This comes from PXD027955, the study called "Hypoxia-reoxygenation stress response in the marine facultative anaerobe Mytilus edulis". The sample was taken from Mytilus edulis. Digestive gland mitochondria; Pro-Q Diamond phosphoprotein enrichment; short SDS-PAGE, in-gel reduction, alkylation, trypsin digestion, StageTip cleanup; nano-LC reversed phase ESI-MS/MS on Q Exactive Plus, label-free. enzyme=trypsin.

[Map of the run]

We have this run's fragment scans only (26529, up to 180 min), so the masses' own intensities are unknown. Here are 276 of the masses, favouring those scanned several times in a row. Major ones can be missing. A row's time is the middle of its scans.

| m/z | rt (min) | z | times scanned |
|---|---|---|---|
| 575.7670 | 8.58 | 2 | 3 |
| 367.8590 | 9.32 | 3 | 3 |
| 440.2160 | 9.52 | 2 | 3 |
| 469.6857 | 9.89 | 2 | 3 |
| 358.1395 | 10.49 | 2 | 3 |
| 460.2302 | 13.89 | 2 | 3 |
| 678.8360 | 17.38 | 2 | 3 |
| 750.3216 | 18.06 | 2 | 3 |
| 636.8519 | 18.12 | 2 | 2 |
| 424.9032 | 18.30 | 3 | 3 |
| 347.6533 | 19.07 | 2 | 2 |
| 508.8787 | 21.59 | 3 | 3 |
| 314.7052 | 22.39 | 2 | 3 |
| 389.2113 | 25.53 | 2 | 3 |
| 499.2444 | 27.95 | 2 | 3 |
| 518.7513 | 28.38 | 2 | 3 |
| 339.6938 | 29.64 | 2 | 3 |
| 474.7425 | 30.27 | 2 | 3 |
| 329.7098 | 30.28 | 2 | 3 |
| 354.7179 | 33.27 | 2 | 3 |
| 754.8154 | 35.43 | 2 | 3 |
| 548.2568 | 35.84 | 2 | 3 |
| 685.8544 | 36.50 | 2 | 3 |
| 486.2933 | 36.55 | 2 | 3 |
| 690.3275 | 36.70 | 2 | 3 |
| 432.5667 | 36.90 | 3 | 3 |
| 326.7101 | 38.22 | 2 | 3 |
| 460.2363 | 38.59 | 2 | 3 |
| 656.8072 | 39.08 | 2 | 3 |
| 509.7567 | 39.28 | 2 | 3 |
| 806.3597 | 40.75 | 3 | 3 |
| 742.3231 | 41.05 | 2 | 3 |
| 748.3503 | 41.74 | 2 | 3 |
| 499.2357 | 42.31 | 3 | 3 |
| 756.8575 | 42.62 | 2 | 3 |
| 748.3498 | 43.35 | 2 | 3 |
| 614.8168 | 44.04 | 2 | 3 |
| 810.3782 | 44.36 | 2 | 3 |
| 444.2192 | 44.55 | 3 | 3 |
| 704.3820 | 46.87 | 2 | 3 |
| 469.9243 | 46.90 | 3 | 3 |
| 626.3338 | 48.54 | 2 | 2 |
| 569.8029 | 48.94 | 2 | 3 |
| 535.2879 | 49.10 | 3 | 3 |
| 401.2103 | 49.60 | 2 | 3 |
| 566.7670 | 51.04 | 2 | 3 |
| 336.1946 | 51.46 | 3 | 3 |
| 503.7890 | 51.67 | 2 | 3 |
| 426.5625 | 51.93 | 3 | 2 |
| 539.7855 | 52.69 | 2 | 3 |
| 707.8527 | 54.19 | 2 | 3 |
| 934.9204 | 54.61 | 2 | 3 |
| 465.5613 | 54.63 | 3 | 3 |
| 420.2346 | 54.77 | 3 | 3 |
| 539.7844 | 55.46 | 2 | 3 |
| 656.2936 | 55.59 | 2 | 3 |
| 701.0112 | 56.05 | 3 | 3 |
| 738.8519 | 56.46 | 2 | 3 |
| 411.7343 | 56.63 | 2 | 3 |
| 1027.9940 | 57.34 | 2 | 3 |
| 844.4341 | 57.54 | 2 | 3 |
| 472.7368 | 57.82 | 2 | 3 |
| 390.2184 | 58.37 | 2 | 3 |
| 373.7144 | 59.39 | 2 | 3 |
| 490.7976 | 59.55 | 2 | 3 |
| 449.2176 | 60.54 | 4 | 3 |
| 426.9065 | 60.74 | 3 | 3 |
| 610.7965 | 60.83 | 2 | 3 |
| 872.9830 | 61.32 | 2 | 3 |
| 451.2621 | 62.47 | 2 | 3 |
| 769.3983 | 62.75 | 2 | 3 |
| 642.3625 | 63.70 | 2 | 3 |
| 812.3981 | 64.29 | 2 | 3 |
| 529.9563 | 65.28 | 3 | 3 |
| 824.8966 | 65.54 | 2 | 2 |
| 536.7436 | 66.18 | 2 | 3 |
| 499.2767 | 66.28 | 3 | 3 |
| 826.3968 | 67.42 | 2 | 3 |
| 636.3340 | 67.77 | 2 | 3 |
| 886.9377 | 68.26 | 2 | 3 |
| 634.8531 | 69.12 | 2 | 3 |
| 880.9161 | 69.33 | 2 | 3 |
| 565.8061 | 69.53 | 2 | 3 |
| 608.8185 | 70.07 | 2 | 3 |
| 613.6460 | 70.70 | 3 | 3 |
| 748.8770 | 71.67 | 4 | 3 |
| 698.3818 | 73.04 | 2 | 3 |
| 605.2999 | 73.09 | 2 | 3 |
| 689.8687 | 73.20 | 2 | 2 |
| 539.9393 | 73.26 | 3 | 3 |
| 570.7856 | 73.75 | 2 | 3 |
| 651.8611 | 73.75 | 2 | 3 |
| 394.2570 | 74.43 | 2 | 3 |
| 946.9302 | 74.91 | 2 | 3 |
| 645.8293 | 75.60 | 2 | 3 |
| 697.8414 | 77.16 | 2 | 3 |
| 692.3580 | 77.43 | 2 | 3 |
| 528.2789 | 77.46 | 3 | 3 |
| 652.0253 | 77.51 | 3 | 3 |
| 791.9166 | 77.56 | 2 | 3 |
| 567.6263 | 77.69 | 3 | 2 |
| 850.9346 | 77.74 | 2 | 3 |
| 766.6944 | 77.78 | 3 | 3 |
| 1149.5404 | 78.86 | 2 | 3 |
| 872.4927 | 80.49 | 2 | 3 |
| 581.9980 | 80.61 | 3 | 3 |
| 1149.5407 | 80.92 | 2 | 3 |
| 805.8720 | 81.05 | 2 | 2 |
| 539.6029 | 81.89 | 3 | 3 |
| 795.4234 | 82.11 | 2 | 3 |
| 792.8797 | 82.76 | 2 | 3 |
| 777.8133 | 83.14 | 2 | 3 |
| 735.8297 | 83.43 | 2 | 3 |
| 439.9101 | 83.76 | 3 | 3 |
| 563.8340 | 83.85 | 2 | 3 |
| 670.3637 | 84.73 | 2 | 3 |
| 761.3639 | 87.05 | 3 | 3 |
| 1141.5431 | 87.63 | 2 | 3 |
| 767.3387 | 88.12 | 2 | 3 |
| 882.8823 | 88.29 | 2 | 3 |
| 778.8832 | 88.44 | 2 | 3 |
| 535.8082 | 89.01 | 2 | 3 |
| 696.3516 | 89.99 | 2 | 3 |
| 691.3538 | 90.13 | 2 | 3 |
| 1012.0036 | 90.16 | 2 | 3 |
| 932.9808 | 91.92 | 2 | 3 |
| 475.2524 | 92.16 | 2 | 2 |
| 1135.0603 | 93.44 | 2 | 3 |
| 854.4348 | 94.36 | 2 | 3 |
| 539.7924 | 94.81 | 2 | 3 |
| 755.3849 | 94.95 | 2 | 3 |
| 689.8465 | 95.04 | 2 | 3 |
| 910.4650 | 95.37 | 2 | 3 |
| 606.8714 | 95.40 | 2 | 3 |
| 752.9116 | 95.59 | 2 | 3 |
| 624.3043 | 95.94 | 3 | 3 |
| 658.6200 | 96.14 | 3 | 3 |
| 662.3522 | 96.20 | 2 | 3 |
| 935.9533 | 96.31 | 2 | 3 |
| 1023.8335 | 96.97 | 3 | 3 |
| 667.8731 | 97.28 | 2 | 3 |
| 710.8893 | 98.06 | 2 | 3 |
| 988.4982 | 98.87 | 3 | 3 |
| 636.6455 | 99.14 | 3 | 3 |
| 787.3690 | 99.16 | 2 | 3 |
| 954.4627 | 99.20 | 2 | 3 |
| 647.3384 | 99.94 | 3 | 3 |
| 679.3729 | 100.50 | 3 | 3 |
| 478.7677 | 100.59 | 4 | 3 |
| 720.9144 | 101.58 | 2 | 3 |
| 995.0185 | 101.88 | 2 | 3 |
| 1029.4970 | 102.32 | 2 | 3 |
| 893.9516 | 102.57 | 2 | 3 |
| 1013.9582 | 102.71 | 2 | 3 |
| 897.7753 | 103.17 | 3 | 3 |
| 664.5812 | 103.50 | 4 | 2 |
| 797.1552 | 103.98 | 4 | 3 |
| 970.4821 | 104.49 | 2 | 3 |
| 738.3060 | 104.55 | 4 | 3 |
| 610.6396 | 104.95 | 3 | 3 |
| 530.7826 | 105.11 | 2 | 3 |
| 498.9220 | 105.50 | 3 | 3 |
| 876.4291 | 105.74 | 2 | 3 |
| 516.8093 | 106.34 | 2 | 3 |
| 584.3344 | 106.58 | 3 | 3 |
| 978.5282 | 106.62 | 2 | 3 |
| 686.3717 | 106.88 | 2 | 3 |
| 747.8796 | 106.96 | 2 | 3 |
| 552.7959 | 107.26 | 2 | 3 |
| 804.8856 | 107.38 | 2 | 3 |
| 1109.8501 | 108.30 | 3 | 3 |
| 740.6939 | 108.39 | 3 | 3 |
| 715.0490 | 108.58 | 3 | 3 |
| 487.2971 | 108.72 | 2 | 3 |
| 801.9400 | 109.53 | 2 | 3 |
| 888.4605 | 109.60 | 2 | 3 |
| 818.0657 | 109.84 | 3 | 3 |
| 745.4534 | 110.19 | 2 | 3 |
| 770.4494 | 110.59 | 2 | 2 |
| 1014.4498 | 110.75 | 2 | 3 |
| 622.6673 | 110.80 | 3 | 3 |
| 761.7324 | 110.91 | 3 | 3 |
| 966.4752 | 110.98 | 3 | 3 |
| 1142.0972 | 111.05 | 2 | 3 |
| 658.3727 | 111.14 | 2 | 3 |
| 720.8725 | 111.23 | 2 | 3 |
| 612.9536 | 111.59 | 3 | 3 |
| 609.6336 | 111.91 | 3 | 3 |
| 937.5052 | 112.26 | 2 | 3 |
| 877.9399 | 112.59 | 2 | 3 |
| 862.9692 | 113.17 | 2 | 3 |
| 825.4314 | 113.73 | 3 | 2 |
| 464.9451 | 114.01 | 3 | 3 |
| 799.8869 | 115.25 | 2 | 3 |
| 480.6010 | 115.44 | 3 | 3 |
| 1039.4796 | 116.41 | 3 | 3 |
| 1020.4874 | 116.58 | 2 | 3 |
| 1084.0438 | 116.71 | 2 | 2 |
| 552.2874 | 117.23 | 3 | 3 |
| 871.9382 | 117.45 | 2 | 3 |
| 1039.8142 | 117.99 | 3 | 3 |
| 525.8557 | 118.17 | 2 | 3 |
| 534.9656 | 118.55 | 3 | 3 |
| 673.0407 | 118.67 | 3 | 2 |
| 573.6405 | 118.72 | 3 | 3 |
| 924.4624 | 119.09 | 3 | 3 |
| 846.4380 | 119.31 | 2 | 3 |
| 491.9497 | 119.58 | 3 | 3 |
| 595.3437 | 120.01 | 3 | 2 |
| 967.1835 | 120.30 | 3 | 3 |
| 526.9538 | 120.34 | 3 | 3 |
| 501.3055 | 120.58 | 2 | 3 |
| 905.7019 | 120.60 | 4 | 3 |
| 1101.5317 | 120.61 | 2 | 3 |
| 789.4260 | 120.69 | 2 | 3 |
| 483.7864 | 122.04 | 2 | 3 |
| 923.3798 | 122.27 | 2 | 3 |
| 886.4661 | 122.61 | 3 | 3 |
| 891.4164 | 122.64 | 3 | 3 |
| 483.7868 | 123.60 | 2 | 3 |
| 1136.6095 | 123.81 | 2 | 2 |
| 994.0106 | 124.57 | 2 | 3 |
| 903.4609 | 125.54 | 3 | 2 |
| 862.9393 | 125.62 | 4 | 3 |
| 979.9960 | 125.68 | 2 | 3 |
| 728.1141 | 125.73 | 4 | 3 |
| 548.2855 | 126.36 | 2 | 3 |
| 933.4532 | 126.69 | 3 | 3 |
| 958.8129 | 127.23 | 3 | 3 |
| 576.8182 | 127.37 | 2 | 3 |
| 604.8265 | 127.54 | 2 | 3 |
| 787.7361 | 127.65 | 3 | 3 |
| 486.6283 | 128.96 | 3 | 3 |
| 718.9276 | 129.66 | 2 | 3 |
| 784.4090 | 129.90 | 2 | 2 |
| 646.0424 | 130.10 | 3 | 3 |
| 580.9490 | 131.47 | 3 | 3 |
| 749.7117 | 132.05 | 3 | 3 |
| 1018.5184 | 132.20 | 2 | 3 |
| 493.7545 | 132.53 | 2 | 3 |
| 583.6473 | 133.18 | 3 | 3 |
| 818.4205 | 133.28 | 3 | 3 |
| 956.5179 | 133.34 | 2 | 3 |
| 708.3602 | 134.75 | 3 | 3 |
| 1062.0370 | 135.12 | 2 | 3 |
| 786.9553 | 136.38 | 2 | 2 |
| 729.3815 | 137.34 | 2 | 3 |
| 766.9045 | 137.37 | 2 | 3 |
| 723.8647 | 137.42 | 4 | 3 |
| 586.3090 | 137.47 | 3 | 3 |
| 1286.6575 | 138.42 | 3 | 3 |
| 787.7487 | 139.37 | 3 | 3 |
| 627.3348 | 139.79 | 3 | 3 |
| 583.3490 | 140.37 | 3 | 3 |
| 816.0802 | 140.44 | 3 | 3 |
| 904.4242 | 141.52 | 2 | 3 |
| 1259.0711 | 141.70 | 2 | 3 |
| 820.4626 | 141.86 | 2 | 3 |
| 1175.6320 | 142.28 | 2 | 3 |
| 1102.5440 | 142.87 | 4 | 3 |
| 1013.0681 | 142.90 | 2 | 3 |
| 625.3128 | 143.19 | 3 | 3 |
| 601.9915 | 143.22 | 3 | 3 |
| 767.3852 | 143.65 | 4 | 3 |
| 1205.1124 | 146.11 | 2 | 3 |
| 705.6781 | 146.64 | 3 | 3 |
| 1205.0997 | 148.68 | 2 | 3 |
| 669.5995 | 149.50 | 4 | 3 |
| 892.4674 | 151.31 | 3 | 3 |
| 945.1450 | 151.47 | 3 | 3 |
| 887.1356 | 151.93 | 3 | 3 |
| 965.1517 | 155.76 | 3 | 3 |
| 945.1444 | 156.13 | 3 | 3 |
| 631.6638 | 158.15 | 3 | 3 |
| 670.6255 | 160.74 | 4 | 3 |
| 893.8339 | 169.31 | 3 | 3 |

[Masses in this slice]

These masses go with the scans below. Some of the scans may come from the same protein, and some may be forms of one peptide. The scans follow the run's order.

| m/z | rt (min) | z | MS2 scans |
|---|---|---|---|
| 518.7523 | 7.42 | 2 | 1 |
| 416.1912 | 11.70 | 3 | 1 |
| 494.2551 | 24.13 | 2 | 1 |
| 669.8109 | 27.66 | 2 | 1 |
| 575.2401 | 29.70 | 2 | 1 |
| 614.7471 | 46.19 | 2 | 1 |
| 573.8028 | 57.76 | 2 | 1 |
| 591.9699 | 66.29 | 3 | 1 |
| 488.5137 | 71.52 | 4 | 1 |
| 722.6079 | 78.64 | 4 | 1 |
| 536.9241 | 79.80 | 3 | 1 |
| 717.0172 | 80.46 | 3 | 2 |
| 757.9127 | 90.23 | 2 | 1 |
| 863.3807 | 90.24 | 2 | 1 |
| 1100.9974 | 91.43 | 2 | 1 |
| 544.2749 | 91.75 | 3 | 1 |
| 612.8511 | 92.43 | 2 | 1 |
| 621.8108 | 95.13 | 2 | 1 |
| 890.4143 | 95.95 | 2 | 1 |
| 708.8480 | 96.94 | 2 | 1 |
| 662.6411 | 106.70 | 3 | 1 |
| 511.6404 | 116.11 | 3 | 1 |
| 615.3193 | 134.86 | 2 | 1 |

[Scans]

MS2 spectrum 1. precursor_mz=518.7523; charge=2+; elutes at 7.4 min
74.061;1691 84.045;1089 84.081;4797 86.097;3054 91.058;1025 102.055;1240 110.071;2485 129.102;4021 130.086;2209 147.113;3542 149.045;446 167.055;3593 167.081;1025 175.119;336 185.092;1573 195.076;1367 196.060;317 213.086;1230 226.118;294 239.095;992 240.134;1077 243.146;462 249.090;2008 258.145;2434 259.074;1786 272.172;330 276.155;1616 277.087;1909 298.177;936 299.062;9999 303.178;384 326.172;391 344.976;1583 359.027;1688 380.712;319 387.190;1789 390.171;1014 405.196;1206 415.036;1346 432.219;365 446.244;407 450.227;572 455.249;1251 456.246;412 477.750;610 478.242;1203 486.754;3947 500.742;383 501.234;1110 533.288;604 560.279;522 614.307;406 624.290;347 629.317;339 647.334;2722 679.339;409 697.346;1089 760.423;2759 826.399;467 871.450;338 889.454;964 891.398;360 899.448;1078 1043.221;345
Best candidate: M(ox)EINKEEK
Confidence: 99%
Protein: Inorganic pyrophosphatase (MEDL_43869, A0A8S3TC42)
Identified fragments: y(1) (147.113) | y(2) (276.155) | y(3) (405.196) | y(4) (533.288) | y(5) (647.334) | y(6) (760.423) | y(6) 2+ (380.712) | y(7) (889.454) | b(2) (277.087) | b(3) (390.171) | y(1)-H2O (129.102) | y(1)-NH3 (130.086) | y(2)-H2O (258.145) | y(3)-H2O (387.190) | y(5)-H2O (629.317) | y(7)-H2O (871.450) | b(2)-CH4SO (213.086) | b(2)-H2O (259.074) | b(3)-CH4SO (326.172) | b(5)-H2O (614.307) | b(6)-CH4SO (697.346) | a(2) (249.090) | p-CH4SO 2+ (486.754) | imm(E-H2O) (84.045) | imm(K-NH3) (84.081) | imm(L/I) (86.097) | imm(E) (102.055)

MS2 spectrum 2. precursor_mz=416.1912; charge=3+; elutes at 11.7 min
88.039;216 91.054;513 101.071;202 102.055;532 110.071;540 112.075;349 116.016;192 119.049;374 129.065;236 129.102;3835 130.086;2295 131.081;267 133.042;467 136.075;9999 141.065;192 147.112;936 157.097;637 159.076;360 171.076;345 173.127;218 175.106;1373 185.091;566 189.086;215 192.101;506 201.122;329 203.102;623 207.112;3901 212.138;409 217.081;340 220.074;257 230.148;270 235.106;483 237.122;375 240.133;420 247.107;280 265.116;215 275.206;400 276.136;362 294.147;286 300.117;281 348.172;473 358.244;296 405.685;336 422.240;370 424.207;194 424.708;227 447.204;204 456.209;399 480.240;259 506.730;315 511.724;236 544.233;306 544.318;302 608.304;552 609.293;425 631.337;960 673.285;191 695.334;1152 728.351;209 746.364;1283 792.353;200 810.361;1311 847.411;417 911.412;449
Best candidate: AYTTDSGEM(ox)KK
Confidence: 99%
Protein: TRPA1 (MEDL_34026, A0A8S3SII9)
Identified fragments: y(1) (147.112) | y(2) (275.206) | y(3) (422.240) | y(5) (608.304) | y(6) (695.334) | y(6) 2+ (348.172) | y(7) (810.361) | y(7) 2+ (405.685) | y(8) (911.412) | y(8) 2+ (456.209) | y(9) 2+ (506.730) | b(2) (235.106) | y(1)-H2O (129.102) | y(1)-NH3 (130.086) | y(3)-CH4SO (358.244) | y(6)-CH4SO (631.337) | y(7)-CH4SO (746.364) | y(7)-H2O (792.353) | y(8)-CH4SO (847.411) | y(8)-CH4SO 2+ (424.207) | y(8)-H2O 2+ (447.204) | a(2) (207.112) | internal TT-CO (175.106) | internal TT-H2O (185.091) | internal TD-CO (189.086) | internal TT (203.102) | internal TD (217.081) | internal YT-CO (237.122) | internal YT-H2O (247.107) | internal YT (265.116) | internal M(ox)K (276.136) | imm(D) (88.039) | imm(E) (102.055) | imm(Y) (136.075)

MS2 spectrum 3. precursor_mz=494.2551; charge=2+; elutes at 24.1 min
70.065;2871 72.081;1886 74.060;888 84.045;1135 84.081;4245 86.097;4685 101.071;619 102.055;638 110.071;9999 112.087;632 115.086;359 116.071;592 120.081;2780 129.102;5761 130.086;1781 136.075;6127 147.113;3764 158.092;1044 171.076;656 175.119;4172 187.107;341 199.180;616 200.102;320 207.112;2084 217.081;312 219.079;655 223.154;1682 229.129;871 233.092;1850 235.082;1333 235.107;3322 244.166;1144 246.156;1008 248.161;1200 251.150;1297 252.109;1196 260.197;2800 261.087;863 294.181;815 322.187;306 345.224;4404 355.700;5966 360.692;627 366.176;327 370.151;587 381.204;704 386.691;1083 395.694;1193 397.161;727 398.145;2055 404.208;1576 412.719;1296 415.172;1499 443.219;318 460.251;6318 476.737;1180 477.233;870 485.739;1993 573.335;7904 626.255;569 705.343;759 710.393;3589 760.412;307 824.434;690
Best candidate: YNHLDVAR
Confidence: 99%
Protein: TRPA1 (MEDL_34026, A0A8S3SII9)
Identified fragments: y(1) (175.119) | y(2) (246.156) | y(3) (345.224) | y(4) (460.251) | y(5) (573.335) | y(6) (710.393) | y(6) 2+ (355.700) | y(7) (824.434) | y(7) 2+ (412.719) | b(3) (415.172) | y(1)-NH3 (158.092) | y(2)-NH3 (229.129) | y(4)-NH3 (443.219) | y(7)-NH3 2+ (404.208) | b(2)-NH3 (261.087) | b(3)-H2O (397.161) | b(3)-NH3 (398.145) | b(5)-NH3 (626.255) | p-NH3 2+ (485.739) | internal HL-CO (223.154) | internal HL (251.150) | internal NH (252.109) | internal HLD (366.176) | imm(V) (72.081) | imm(L/I) (86.097) | imm(H) (110.071) | imm(R-NH3) (112.087) | imm(Y) (136.075)

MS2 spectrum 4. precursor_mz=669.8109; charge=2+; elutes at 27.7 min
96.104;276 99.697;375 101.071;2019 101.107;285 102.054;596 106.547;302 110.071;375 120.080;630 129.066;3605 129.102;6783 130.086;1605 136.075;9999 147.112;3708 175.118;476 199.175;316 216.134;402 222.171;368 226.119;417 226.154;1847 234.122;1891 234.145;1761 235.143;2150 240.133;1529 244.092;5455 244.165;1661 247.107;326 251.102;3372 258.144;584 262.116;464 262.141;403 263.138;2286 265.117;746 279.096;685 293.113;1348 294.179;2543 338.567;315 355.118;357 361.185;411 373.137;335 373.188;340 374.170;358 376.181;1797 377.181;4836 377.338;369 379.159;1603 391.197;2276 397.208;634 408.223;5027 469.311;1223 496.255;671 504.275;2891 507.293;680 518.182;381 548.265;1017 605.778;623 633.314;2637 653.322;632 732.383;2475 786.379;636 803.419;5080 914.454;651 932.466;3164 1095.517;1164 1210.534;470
Best candidate: GADYEAVEKNDK
Confidence: 99%
Protein: TRPA1 (MEDL_34026, A0A8S3SII9)
Identified fragments: y(1) (147.112) | y(2) (262.141) | y(3) (376.181) | y(4) (504.275) | y(5) (633.314) | y(6) (732.383) | y(7) (803.419) | y(8) (932.466) | y(9) (1095.517) | y(9) 2+ (548.265) | y(10) (1210.534) | y(10) 2+ (605.778) | b(2) (129.066) | b(3) (244.092) | y(1)-H2O (129.102) | y(1)-NH3 (130.086) | y(8)-H2O (914.454) | b(5)-H2O (518.182) | a(2) (101.071) | internal EK-H2O (240.133) | internal DY-CO (251.102) | internal EK (258.144) | internal YE-CO (265.117) | internal DY (279.096) | internal YE (293.113) | imm(K) (101.107) | imm(E) (102.054) | imm(Y) (136.075)

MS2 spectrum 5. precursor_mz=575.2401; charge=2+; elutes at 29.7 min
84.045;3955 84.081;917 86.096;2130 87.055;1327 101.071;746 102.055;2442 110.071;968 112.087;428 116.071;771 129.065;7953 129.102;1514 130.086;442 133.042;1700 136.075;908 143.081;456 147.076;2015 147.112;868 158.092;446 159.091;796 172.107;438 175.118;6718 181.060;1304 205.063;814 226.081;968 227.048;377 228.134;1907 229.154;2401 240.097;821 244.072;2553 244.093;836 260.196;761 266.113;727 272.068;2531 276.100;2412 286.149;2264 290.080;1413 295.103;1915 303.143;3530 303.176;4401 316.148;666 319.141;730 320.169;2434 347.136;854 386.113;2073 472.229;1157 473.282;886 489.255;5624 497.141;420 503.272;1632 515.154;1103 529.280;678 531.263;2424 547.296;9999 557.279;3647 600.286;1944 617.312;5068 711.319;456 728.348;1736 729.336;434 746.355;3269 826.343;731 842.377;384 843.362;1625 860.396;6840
Best candidate: EC(cam)NEQWQR
Confidence: 99%
Protein: Inorganic pyrophosphatase (MEDL_43869, A0A8S3TC42)
Identified fragments: y(1) (175.118) | y(2) (303.176) | y(3) (489.255) | y(4) (617.312) | y(5) (746.355) | y(6) (860.396) | b(2) (290.080) | y(1)-NH3 (158.092) | y(2)-NH3 (286.149) | y(3)-NH3 (472.229) | y(4)-NH3 (600.286) | y(5)-H2O (728.348) | b(2)-H2O (272.068) | b(3)-H2O (386.113) | b(4)-H2O (515.154) | a(1) (102.055) | internal NE-H2O (226.081) | internal NE (244.093) | imm(E-H2O) (84.045) | imm(N) (87.055) | imm(Q) (101.071) | imm(R-NH3) (112.087) | imm(C(cam)) (133.042) | imm(W) (159.091)

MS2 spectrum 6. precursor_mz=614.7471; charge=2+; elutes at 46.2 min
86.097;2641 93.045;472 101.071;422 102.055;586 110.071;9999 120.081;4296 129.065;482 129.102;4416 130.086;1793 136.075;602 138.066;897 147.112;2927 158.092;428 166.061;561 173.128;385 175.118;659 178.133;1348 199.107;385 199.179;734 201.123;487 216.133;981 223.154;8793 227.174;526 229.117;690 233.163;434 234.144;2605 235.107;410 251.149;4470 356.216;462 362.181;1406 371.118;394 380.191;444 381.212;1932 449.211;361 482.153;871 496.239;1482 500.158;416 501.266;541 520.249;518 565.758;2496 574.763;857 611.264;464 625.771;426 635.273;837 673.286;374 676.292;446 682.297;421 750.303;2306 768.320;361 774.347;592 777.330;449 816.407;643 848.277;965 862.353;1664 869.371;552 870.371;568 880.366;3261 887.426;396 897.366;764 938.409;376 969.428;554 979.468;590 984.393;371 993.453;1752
Best candidate: HIES(ph)ADDFSK
Confidence: 99%
Protein: TRPA1 (MEDL_34026, A0A8S3SII9)
Identified fragments: y(1) (147.112) | y(2) (234.144) | y(3) (381.212) | y(4) (496.239) | y(5) (611.264) | y(6) (682.297) | b(2) (251.149) | b(3) (380.191) | b(7) (848.277) | y(1)-H2O (129.102) | y(1)-NH3 (130.086) | y(2)-H2O (216.133) | y(8)-H3PO4 (880.366) | y(9)-H3PO4 (993.453) | b(3)-H2O (362.181) | b(4)-H3PO4 (449.211) | b(5)-H3PO4 (520.249) | b(6)-H3PO4 (635.273) | b(7)-H3PO4 (750.303) | b(8)-H3PO4 (897.366) | b(9)-H3PO4 (984.393) | a(2) (223.154) | p-H3PO4 2+ (565.758) | internal FS (235.107) | imm(L/I) (86.097) | imm(E) (102.055) | imm(H) (110.071) | imm(F) (120.081)

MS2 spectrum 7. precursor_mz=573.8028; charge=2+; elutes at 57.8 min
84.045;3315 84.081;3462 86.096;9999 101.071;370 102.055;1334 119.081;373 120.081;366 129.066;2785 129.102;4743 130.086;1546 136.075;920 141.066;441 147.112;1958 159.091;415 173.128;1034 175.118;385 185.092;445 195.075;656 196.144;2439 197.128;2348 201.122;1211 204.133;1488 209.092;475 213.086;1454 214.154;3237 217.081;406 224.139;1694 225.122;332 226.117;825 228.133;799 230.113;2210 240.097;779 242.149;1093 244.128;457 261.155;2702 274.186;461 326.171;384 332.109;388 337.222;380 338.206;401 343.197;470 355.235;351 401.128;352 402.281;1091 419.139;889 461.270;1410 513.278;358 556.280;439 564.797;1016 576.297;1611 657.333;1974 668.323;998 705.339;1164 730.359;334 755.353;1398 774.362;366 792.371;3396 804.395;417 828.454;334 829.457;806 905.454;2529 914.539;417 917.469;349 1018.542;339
Best candidate: QLLSEDSINK
Confidence: 99%
Protein: Beta-lactamase-related domain-containing protein (MEDL_13152, A0A8S3QUN7)
Identified fragments: y(1) (147.112) | y(2) (261.155) | y(4) (461.270) | y(5) (576.297) | y(6) (705.339) | y(7) (792.371) | y(8) (905.454) | y(9) (1018.542) | b(2) (242.149) | b(3) (355.235) | y(1)-H2O (129.102) | y(1)-NH3 (130.086) | y(2)-NH3 (244.128) | y(7)-H2O (774.362) | b(2)-H2O (224.139) | b(2)-NH3 (225.122) | b(3)-H2O (337.222) | b(3)-NH3 (338.206) | b(6)-H2O (668.323) | b(7)-H2O (755.353) | a(1) (101.071) | a(2) (214.154) | p-H2O 2+ (564.797) | internal LS-CO (173.128) | internal LS (201.122) | internal SE (217.081) | internal IN (228.133) | internal SED (332.109) | internal SEDS (419.139) | imm(E-H2O) (84.045) | imm(K-NH3) (84.081) | imm(L/I) (86.096) | imm(E) (102.055)

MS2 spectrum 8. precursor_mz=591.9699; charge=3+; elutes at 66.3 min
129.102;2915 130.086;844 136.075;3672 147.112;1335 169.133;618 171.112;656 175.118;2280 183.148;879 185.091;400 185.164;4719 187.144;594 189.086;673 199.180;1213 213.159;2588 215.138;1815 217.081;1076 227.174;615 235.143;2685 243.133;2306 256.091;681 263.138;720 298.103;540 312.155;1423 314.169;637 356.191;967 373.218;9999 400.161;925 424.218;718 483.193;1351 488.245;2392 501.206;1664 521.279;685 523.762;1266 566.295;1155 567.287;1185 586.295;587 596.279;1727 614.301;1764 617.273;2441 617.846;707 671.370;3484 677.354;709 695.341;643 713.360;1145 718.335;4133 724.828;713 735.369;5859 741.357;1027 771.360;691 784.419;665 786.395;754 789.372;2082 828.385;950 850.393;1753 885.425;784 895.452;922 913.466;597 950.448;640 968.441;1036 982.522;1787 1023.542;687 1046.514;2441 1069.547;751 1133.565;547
Best candidate: VLLEADSPVDPM(ox)DKTK
Confidence: 90%
Protein: TRPA1 (MEDL_34026, A0A8S3SII9)
Identified fragments: y(1) (147.112) | y(6) (735.369) | y(7) (850.393) | y(9) (1046.514) | y(9) 2+ (523.762) | y(13) 2+ (724.828) | b(2) (213.159) | y(1)-H2O (129.102) | y(1)-NH3 (130.086) | y(6)-CH4SO (671.370) | y(6)-NH3 (718.335) | y(7)-CH4SO (786.395) | y(9)-CH4SO (982.522) | y(10)-CH4SO (1069.547) | a(2) (185.164) | p-NH3 3+ (586.295) | internal PVD (312.155) | internal LEA (314.169)
Probable second peptide in the scan: FDHTIVDGTATEDPTR, 3+, precursor 592.28. Ions: y(1) (175.118) | y(3) (373.218) | b(3) (400.161) | y(4) (488.245) | b(4) (501.206) | b(6) (713.360) | y(7) (789.372) | b(7) (828.385)

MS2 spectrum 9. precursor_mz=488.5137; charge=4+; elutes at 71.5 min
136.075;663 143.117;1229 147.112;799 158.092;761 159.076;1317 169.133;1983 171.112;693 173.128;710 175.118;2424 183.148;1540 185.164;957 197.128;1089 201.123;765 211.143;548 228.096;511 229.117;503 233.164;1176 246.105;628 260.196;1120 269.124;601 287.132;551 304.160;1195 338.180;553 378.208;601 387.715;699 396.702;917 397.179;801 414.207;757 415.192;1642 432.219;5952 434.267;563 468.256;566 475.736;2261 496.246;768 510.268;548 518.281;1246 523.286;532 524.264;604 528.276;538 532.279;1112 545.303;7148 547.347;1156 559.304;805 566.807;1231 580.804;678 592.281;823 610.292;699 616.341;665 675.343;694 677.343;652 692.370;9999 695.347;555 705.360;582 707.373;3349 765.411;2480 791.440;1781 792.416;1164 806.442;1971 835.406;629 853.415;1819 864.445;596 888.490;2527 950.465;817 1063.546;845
Best candidate: SASLHNKDPLPVFLQER
Confidence: 99%
Protein: MRPS22 (MEDL_27296, A0A8S3S8V3)
Identified fragments: y(1) (175.118) | y(2) (304.160) | y(3) (432.219) | y(4) (545.303) | y(5) (692.370) | y(6) (791.440) | y(7) (888.490) | b(2) (159.076) | b(3) (246.105) | b(5) (496.246) | b(6) (610.292) | b(8) (853.415) | b(9) (950.465) | b(9) 2+ (475.736) | b(10) (1063.546) | b(10) 2+ (532.279) | b(11) 2+ (580.804) | y(1)-NH3 (158.092) | y(2)-NH3 (287.132) | y(3)-H2O (414.207) | y(3)-NH3 (415.192) | y(4)-NH3 (528.276) | y(5)-NH3 (675.343) | b(3)-H2O (228.096) | b(6)-H2O (592.281) | b(8)-H2O (835.406) | a(5) (468.256) | internal PV-CO (169.133) | internal SL-CO (173.128) | internal PL-CO (183.148) | internal PV (197.128) | internal SL (201.123) | internal PL (211.143) | internal SLH (338.180)

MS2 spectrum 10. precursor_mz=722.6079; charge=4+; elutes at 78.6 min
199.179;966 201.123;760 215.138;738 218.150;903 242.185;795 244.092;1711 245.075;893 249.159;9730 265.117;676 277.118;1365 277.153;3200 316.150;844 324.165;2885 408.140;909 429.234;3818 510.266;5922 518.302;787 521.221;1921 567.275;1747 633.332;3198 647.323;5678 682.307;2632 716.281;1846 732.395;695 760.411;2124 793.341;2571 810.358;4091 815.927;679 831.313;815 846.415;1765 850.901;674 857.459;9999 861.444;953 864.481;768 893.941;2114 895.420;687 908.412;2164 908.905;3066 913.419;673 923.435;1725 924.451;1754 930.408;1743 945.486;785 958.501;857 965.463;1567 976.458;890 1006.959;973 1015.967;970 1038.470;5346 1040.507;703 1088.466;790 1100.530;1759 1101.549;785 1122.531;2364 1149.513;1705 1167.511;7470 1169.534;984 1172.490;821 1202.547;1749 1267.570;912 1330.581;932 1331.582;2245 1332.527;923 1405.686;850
Best candidate: KLIEC(cam)GANVDARDEEDLTPLHYTAR at M+1
Confidence: 75%
Competing matches: KLIEC(cam)GAN(deam)VDARDEEDLTPLHYTAR (confidence 15%)
Protein: TRPA1 (MEDL_34026, A0A8S3SII9)
Identified fragments, taking the likeliest candidate: y(4) (510.266) | y(5) (647.323) | y(5) 2+ (324.165) | y(6) (760.411) | y(7) (857.459) | y(7) 2+ (429.234) | y(8) (958.501) | y(15) 2+ (893.941) | b(2) (242.185) | b(10) (1100.530) | b(15) 2+ (850.901) | b(16) 2+ (908.412) | b(18)-NH3 2+ (1006.959)

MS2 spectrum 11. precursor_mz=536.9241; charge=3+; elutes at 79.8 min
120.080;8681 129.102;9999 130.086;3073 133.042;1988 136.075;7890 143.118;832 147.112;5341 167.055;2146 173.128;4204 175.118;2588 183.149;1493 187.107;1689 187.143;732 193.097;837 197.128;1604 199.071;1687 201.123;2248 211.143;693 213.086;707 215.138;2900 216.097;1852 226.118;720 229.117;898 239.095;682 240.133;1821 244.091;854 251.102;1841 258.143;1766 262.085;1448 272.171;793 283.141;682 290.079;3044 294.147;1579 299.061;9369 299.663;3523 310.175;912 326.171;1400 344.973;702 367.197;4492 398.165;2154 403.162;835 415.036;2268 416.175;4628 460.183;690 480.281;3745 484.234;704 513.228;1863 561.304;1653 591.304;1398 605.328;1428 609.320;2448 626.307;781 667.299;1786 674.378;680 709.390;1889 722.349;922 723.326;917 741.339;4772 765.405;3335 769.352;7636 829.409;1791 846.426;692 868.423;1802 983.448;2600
Best candidate: GDKDPLDVC(cam)EIGYK
Confidence: 99%
Protein: Inorganic pyrophosphatase (MEDL_43869, A0A8S3TC42)
Identified fragments: y(1) (147.112) | y(2) (310.175) | y(3) (367.197) | y(4) (480.281) | y(5) (609.320) | y(6) (769.352) | y(7) (868.423) | y(8) (983.448) | b(4) (416.175) | b(5) (513.228) | b(6) (626.307) | b(7) (741.339) | y(1)-H2O (129.102) | y(1)-NH3 (130.086) | b(3)-H2O (283.141) | b(4)-H2O (398.165) | b(7)-H2O (723.326) | internal DPL (326.171) | internal C(cam)EI (403.162) | internal C(cam)EIG (460.183) | imm(C(cam)) (133.042) | imm(Y) (136.075)

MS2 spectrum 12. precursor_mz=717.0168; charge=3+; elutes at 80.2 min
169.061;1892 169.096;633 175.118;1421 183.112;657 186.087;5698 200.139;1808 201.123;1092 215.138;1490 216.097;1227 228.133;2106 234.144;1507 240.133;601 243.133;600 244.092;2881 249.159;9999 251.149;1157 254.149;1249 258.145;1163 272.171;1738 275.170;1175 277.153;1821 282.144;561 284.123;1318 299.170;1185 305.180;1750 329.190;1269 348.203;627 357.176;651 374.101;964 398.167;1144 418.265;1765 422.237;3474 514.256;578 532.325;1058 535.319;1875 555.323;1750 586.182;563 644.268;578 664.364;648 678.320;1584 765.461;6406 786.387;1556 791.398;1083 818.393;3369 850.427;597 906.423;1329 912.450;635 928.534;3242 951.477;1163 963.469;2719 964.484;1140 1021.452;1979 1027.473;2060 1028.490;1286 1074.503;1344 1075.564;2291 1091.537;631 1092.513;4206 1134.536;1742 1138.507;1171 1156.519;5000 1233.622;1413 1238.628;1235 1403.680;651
Best candidate: ANLNTPADNYM(ox)YPLHLASK
Confidence: 99%
Protein: TRPA1 (MEDL_34026, A0A8S3SII9)
Identified fragments: y(2) (234.144) | y(3) (305.180) | y(4) (418.265) | y(5) (555.323) | y(7) (765.461) | y(9) (1075.564) | y(10) (1238.628) | y(14) 2+ (818.393) | b(2) (186.087) | b(3) (299.170) | b(5) (514.256) | y(4)-NH3 2+ (201.123) | b(2)-NH3 (169.061) | b(3)-NH3 (282.144) | internal PAD (284.123) | internal PLH (348.203) | internal PADN (398.167) | internal PLHLA (532.325)

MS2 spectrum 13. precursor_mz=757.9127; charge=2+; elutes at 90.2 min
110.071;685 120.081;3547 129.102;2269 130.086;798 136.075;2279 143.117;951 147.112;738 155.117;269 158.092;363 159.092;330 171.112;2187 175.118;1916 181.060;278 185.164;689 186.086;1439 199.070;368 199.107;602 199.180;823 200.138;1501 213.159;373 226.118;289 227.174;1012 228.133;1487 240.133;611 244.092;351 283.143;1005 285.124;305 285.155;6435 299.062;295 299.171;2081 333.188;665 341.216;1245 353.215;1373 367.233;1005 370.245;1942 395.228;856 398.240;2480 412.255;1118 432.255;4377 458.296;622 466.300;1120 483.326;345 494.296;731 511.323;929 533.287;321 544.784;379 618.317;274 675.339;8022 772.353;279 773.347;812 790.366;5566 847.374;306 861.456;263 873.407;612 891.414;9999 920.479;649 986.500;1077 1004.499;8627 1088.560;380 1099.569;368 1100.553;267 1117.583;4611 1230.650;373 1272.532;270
Best candidate: VANLLLTN(deam)GADVSAR
Confidence: 99%
Protein: TRPA1 (MEDL_34026, A0A8S3SII9)
Identified fragments: y(1) (175.118) | y(3) (333.188) | y(4) (432.255) | y(6) (618.317) | y(7) (675.339) | y(8) (790.366) | y(9) (891.414) | y(10) (1004.499) | y(11) (1117.583) | b(2) (171.112) | b(3) (285.155) | b(4) (398.240) | b(5) (511.323) | y(1)-NH3 (158.092) | y(8)-H2O (772.353) | y(8)-NH3 (773.347) | y(9)-H2O (873.407) | y(11)-H2O (1099.569) | y(11)-NH3 (1100.553) | b(5)-NH3 (494.296) | a(2) (143.117) | a(4) (370.245) | a(5) (483.326) | internal AN (186.086) | internal LL-CO (199.180) | internal NL-CO (200.138) | internal LL (227.174) | internal NL (228.133) | internal N(deam)GA (244.092) | internal ANL (299.171) | internal NLL (341.216) | internal ANLL (412.255)

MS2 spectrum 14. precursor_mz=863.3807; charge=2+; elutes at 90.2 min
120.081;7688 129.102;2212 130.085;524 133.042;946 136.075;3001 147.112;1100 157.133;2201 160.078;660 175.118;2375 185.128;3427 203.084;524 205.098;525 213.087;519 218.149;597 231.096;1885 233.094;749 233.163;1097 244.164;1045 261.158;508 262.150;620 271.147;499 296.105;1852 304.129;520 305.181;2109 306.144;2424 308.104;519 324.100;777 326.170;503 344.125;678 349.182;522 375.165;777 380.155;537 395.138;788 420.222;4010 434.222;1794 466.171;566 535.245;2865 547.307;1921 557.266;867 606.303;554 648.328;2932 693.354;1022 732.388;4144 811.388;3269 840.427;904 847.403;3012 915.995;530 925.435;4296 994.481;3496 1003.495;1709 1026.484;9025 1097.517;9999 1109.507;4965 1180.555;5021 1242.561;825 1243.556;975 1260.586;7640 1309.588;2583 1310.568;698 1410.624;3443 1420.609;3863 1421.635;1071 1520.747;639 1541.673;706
Best candidate: TGFC(cam)YATNYLDASSR
Confidence: 99%
Protein: Beta-lactamase-related domain-containing protein (MEDL_13152, A0A8S3QUN7)
Identified fragments: y(1) (175.118) | y(2) (262.150) | y(3) (349.182) | y(4) (420.222) | y(5) (535.245) | y(6) (648.328) | y(7) (811.388) | y(8) (925.435) | y(9) (1026.484) | y(10) (1097.517) | y(11) (1260.586) | y(12) (1420.609) | b(3) (306.144) | b(4) (466.171) | y(11)-H2O (1242.561) | y(11)-NH3 (1243.556) | internal GF (205.098) | internal C(cam)Y-CO (296.105) | internal FC(cam) (308.104) | internal C(cam)Y (324.100) | internal C(cam)YA (395.138) | imm(F) (120.081) | imm(C(cam)) (133.042) | imm(Y) (136.075)
Probable second peptide in the scan: IAMTEADFDGQLESAK, 2+, precursor 863.41. Ions: y(1) (147.112) | b(2) (185.128) | y(2) (218.149) | y(3) (305.181) | y(4) (434.222) | y(5) (547.307) | y(7) (732.388) | y(9) (994.481) | y(10) (1109.507) | y(12) (1309.588) | y(13) (1410.624) | y(14) (1541.673)

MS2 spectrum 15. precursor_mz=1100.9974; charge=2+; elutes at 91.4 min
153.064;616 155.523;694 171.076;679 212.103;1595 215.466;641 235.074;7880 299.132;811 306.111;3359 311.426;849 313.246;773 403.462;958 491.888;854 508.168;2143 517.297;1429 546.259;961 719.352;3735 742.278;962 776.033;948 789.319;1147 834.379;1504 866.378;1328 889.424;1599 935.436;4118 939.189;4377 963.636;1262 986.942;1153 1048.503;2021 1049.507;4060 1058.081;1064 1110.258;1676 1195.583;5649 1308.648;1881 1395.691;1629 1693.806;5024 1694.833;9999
Best candidate: M(ox)SASDPNSSIFLTDSDEQIK
Confidence: 99%
Protein: Tryptophan--tRNA ligase, cytoplasmic (MEDL_639, A0A8S3PQD7)
Identified fragments: y(4) (517.297) | y(6) (719.352) | y(7) (834.379) | y(8) (935.436) | y(9) (1048.503) | y(10) (1195.583) | y(11) (1308.648) | y(12) (1395.691) | y(15) (1693.806) | b(2) (235.074) | b(3) (306.111) | b(5) (508.168) | b(2)-CH4SO (171.076) | internal PN (212.103) | internal PNS (299.132)

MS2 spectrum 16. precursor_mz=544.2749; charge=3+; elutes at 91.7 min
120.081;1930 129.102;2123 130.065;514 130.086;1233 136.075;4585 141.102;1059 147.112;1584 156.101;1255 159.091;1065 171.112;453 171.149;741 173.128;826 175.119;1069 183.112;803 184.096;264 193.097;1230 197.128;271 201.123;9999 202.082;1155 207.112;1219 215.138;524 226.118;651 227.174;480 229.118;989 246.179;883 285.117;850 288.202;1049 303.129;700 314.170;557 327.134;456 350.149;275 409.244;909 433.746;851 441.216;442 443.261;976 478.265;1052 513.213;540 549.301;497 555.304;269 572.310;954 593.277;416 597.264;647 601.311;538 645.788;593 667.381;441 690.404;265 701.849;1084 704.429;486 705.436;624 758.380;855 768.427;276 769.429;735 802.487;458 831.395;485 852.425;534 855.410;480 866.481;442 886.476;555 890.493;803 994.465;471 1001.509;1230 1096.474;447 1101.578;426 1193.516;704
Best candidate: DISNTVDKWYYVK
Confidence: 99%
Protein: Inorganic pyrophosphatase (MEDL_43869, A0A8S3TC42)
Identified fragments: y(1) (147.112) | y(2) (246.179) | y(3) (409.244) | y(4) (572.310) | y(5) (758.380) | y(6) (886.476) | y(7) (1001.509) | y(9) 2+ (601.311) | y(11) 2+ (701.849) | b(2) (229.118) | y(1)-H2O (129.102) | y(1)-NH3 (130.086) | b(8)-H2O (855.410) | a(2) (201.123) | internal SN (202.082) | internal SNT-H2O (285.117) | internal SNT (303.129) | internal YY (327.134) | internal WY (350.149) | internal WYY (513.213) | imm(Y) (136.075) | imm(W) (159.091)

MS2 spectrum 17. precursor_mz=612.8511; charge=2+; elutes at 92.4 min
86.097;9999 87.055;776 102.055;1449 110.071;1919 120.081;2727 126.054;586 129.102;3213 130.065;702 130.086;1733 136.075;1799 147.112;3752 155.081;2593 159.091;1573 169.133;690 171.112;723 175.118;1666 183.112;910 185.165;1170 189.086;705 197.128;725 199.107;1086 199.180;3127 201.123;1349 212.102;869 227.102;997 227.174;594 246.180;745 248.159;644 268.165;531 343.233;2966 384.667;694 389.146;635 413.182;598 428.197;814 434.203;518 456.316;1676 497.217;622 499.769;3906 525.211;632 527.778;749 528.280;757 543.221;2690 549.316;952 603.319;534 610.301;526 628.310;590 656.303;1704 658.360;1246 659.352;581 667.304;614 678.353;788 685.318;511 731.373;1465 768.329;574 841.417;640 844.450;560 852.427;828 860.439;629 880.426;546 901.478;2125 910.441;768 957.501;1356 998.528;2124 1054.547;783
Best candidate: LIPGIC(cam)DIPVK
Confidence: 90%
Protein: Metalloendopeptidase (MEDL_18054, A0A8S3R2X0)
Identified fragments: y(1) (147.112) | y(2) (246.180) | y(3) (343.233) | y(4) (456.316) | y(6) (731.373) | y(7) (844.450) | y(8) (901.478) | y(9) (998.528) | y(9) 2+ (499.769) | b(2) (227.174) | y(1)-H2O (129.102) | y(1)-NH3 (130.086) | a(2) (199.180) | internal IPG (268.165) | internal IC(cam)D (389.146) | internal PGIC(cam) (428.197) | internal PGIC(cam)D (543.221) | internal PGIC(cam)DI (656.303) | imm(L/I) (86.097)

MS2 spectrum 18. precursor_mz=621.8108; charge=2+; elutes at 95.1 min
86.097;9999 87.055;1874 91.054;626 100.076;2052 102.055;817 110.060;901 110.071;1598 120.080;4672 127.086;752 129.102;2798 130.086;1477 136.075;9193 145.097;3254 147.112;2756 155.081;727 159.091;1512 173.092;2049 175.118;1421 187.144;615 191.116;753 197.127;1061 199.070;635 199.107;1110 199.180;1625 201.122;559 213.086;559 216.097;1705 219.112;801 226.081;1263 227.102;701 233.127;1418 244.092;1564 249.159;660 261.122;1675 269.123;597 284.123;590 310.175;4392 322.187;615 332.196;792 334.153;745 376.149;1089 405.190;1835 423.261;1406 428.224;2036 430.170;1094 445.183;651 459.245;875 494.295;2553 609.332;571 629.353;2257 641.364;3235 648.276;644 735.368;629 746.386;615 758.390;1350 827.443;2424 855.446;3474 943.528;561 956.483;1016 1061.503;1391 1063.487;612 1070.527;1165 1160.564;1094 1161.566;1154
Best candidate: ATNEWFAIYK
Confidence: 99%
Protein: Inorganic pyrophosphatase (MEDL_43869, A0A8S3TC42)
Identified fragments: y(1) (147.112) | y(2) (310.175) | y(3) (423.261) | y(4) (494.295) | y(5) (641.364) | y(6) (827.443) | y(7) (956.483) | y(8) (1070.527) | b(2) (173.092) | y(1)-H2O (129.102) | y(1)-NH3 (130.086) | b(2)-H2O (155.081) | b(3)-H2O (269.123) | a(2) (145.097) | internal FA-CO (191.116) | internal TN (216.097) | internal FA (219.112) | internal NE-H2O (226.081) | internal NE (244.092) | internal FAI (332.196) | internal WF (334.153) | internal WFA (405.190) | internal NEW (430.170) | imm(L/I) (86.097) | imm(N) (87.055) | imm(E) (102.055) | imm(F) (120.080) | imm(Y) (136.075) | imm(W) (159.091)

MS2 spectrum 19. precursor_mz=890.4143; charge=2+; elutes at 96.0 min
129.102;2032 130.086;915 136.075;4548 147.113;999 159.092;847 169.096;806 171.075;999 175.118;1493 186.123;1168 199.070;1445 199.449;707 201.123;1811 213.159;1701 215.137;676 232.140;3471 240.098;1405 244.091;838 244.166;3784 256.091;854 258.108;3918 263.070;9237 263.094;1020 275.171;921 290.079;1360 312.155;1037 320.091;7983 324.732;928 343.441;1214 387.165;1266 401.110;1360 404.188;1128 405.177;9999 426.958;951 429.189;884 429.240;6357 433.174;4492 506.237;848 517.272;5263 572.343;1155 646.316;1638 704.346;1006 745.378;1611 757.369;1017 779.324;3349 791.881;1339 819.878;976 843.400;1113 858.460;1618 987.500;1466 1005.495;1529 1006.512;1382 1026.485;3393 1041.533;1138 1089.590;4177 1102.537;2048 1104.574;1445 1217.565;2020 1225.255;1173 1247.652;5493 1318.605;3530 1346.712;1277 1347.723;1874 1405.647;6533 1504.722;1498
Best candidate: SSTVSTDDELLDIGDGR
Confidence: 99%
Protein: CLCN3_4_5 (MEDL_30142, A0A8S3S751)
Identified fragments: y(1) (175.118) | y(2) (232.140) | y(4) (404.188) | y(5) (517.272) | y(7) (745.378) | y(8) (858.460) | y(9) (987.500) | y(10) (1102.537) | y(11) (1217.565) | y(12) (1318.605) | y(13) (1405.647) | y(14) (1504.722) | y(4)-NH3 (387.165) | b(3)-H2O (258.108)
Probable second peptide in the scan: M(ox)DGIVGTPSGYIQSLPK, 2+, precursor 889.95. Ions: y(1) (147.113) | y(2) (244.166) | b(2) (263.070) | b(3) (320.091) | b(4) (433.174) | y(5) (572.343) | y(10) (1089.590) | y(12) (1247.652)

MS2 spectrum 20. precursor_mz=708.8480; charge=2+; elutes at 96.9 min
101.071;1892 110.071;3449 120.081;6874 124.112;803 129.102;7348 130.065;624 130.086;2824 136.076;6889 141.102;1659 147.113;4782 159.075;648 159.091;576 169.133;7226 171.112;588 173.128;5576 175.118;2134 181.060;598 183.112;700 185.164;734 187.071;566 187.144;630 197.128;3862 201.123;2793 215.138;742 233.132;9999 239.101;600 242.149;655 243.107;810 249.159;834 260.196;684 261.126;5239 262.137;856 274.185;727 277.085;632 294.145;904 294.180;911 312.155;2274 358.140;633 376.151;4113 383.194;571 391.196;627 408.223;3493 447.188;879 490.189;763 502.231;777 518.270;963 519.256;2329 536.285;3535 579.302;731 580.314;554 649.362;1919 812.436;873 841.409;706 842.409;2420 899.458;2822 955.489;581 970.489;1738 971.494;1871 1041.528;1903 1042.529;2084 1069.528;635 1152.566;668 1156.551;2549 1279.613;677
Best candidate: M(ox)LDAASYIQNFK
Confidence: 99%
Protein: Beta-lactamase-related domain-containing protein (MEDL_13152, A0A8S3QUN7)
Identified fragments: y(1) (147.113) | y(2) (294.180) | y(3) (408.223) | y(4) (536.285) | y(5) (649.362) | y(6) (812.436) | y(7) (899.458) | y(8) (970.489) | y(9) (1041.528) | y(10) (1156.551) | b(2) (261.126) | b(3) (376.151) | b(4) (447.188) | y(1)-H2O (129.102) | y(1)-NH3 (130.086) | y(3)-NH3 (391.196) | y(4)-H2O (518.270) | y(4)-NH3 (519.256) | b(2)-CH4SO (197.128) | b(3)-CH4SO (312.155) | b(3)-H2O (358.140) | b(4)-CH4SO (383.194) | a(2) (233.132) | internal AS (159.075) | internal DA (187.071) | internal IQ (242.149) | internal QN (243.107) | imm(Q) (101.071) | imm(F) (120.081) | imm(Y) (136.076) | y(8) M+1 (971.494) | y(9) M+1 (1042.529)

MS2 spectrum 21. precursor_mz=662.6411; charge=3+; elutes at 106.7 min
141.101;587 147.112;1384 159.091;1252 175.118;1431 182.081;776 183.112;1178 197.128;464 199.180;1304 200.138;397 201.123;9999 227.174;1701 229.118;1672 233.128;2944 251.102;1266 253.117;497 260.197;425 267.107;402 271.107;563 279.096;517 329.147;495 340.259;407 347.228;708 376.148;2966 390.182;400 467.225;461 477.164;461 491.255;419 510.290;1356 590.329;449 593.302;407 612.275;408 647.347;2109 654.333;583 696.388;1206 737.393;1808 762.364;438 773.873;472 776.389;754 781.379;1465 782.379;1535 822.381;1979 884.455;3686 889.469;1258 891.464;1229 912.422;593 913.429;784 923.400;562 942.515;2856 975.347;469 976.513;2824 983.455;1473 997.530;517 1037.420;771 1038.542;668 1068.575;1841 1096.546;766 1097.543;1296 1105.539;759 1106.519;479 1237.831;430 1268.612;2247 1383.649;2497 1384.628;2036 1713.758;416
Best candidate: DLNPYDYESIEHYSLK
Confidence: 99%
Protein: Metalloendopeptidase (MEDL_18054, A0A8S3R2X0)
Identified fragments: y(1) (147.112) | y(2) (260.197) | y(3) (347.228) | y(4) (510.290) | y(5) (647.347) | y(6) (776.389) | y(7) (889.469) | y(8) (976.513) | y(9) (1105.539) | y(10) (1268.612) | y(11) (1383.649) | y(13) 2+ (822.381) | b(2) (229.118) | a(2) (201.123) | internal PYD (376.148) | internal SIEH (467.225)

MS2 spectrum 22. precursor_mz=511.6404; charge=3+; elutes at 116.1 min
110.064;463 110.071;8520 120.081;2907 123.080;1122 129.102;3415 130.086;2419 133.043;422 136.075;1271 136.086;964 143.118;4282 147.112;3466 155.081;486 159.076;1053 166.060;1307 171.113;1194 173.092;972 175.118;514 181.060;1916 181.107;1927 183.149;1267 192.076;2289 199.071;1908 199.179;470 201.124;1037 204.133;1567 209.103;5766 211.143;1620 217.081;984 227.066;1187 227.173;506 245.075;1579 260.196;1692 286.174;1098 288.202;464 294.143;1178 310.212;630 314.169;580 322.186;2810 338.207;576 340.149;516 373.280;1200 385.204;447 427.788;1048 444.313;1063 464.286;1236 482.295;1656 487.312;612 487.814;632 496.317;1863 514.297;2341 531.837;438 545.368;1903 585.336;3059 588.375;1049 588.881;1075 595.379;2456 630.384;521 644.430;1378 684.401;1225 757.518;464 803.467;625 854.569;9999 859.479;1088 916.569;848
Best candidate: EDLLAHPLVTALLK
Confidence: 99%
Protein: TRPA1 (MEDL_34026, A0A8S3SII9)
Identified fragments: y(1) (147.112) | y(2) (260.196) | y(3) (373.280) | y(4) (444.313) | y(5) (545.368) | y(6) (644.430) | y(7) (757.518) | y(8) (854.569) | y(8) 2+ (427.788) | y(9) 2+ (496.317) | y(10) 2+ (531.837) | y(11) 2+ (588.375) | b(2) (245.075) | y(1)-H2O (129.102) | y(1)-NH3 (130.086) | y(9)-H2O 2+ (487.312) | b(2)-H2O (227.066) | b(3)-H2O (340.149) | a(2) (217.081) | internal TAL (286.174) | internal PLV (310.212) | internal LAH (322.186) | internal PLVTA (482.295) | internal PLVTAL (595.379) | imm(H) (110.071) | y(9)-H2O 2+ M+1 (487.814) | y(11) 2+ M+1 (588.881)

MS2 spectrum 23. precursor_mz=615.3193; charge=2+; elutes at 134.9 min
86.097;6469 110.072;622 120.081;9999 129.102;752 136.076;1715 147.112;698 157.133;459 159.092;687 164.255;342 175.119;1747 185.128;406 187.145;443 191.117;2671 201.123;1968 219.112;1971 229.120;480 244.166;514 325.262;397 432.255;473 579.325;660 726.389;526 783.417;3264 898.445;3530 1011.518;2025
Best candidate: FALDGFFGSIR
Confidence: 99%
Protein: HSD11B1 (MEDL_41502, A0A8S3TAZ1)
Identified fragments: y(1) (175.119) | y(4) (432.255) | y(5) (579.325) | y(6) (726.389) | y(7) (783.417) | y(8) (898.445) | y(9) (1011.518) | b(2) (219.112) | a(2) (191.117) | internal AL-CO (157.133) | internal AL (185.128) | internal SI (201.123) | internal LD (229.120) | imm(L/I) (86.097) | imm(F) (120.081)

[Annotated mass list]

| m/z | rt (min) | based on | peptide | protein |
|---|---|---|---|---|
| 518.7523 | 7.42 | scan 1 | M(ox)EINKEEK | Inorganic pyrophosphatase (A0A8S3TC42) |
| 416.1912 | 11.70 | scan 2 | AYTTDSGEM(ox)KK | TRPA1 (A0A8S3SII9) |
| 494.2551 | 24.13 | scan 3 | YNHLDVAR | TRPA1 (A0A8S3SII9) |
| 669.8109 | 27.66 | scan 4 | GADYEAVEKNDK | TRPA1 (A0A8S3SII9) |
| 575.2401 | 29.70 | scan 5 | EC(cam)NEQWQR | Inorganic pyrophosphatase (A0A8S3TC42) |
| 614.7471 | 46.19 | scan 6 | HIES(ph)ADDFSK | TRPA1 (A0A8S3SII9) |
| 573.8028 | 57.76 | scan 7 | QLLSEDSINK | Beta-lactamase-related domain-containing protein (A0A8S3QUN7) |
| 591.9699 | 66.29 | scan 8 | VLLEADSPVDPM(ox)DKTK | TRPA1 (A0A8S3SII9) |
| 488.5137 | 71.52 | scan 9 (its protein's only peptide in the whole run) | SASLHNKDPLPVFLQER | MRPS22 (A0A8S3S8V3) (rests on one peptide) |
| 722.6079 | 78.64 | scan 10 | KLIEC(cam)GANVDARDEEDLTPLHYTAR at M+1 (uncertain) | TRPA1 (A0A8S3SII9) |
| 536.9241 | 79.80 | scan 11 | GDKDPLDVC(cam)EIGYK | Inorganic pyrophosphatase (A0A8S3TC42) |
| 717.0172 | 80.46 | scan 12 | ANLNTPADNYM(ox)YPLHLASK | TRPA1 (A0A8S3SII9) |
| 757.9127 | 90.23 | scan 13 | VANLLLTN(deam)GADVSAR | TRPA1 (A0A8S3SII9) |
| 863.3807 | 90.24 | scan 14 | TGFC(cam)YATNYLDASSR | Beta-lactamase-related domain-containing protein (A0A8S3QUN7) |
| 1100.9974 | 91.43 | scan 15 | M(ox)SASDPNSSIFLTDSDEQIK | Tryptophan--tRNA ligase, cytoplasmic (A0A8S3PQD7) |
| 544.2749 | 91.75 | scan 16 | DISNTVDKWYYVK | Inorganic pyrophosphatase (A0A8S3TC42) |
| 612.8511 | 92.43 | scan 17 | LIPGIC(cam)DIPVK | Metalloendopeptidase (A0A8S3R2X0) |
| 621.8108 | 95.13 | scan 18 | ATNEWFAIYK | Inorganic pyrophosphatase (A0A8S3TC42) |
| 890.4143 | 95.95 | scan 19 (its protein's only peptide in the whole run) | SSTVSTDDELLDIGDGR | CLCN3_4_5 (A0A8S3S751) (rests on one peptide) |
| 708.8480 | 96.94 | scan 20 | M(ox)LDAASYIQNFK | Beta-lactamase-related domain-containing protein (A0A8S3QUN7) |
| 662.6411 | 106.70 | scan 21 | DLNPYDYESIEHYSLK | Metalloendopeptidase (A0A8S3R2X0) |
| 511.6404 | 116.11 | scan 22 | EDLLAHPLVTALLK | TRPA1 (A0A8S3SII9) |
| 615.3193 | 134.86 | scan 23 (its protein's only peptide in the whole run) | FALDGFFGSIR | HSD11B1 (A0A8S3TAZ1) (rests on one peptide) |

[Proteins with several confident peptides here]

- Scans 1, 5, 11, 16 and 18: 5 peptides of Inorganic pyrophosphatase (MEDL_43869, A0A8S3TC42). These scans cover residues 75-82, 132-145, 202-211, 239-246 and 291-303 of its 304 residues.
- Scans 2, 3, 4, 6, 8, 10, 12, 13 and 22: 9 peptides of TRPA1 (MEDL_34026, A0A8S3SII9). These scans cover residues 179-211, 243-252, 406-424, 505-516, 629-643, 665-680, 833-843 and 856-869 of its 1102 residues.
- Scans 7, 14 and 20: 3 peptides of Beta-lactamase-related domain-containing protein (MEDL_13152, A0A8S3QUN7). These scans cover residues 240-251, 312-321 and 378-392 of its 441 residues.
- Scans 17 and 21: 2 peptides of Metalloendopeptidase (MEDL_18054, A0A8S3R2X0). These scans cover residues 83-98 and 485-495 of its 912 residues.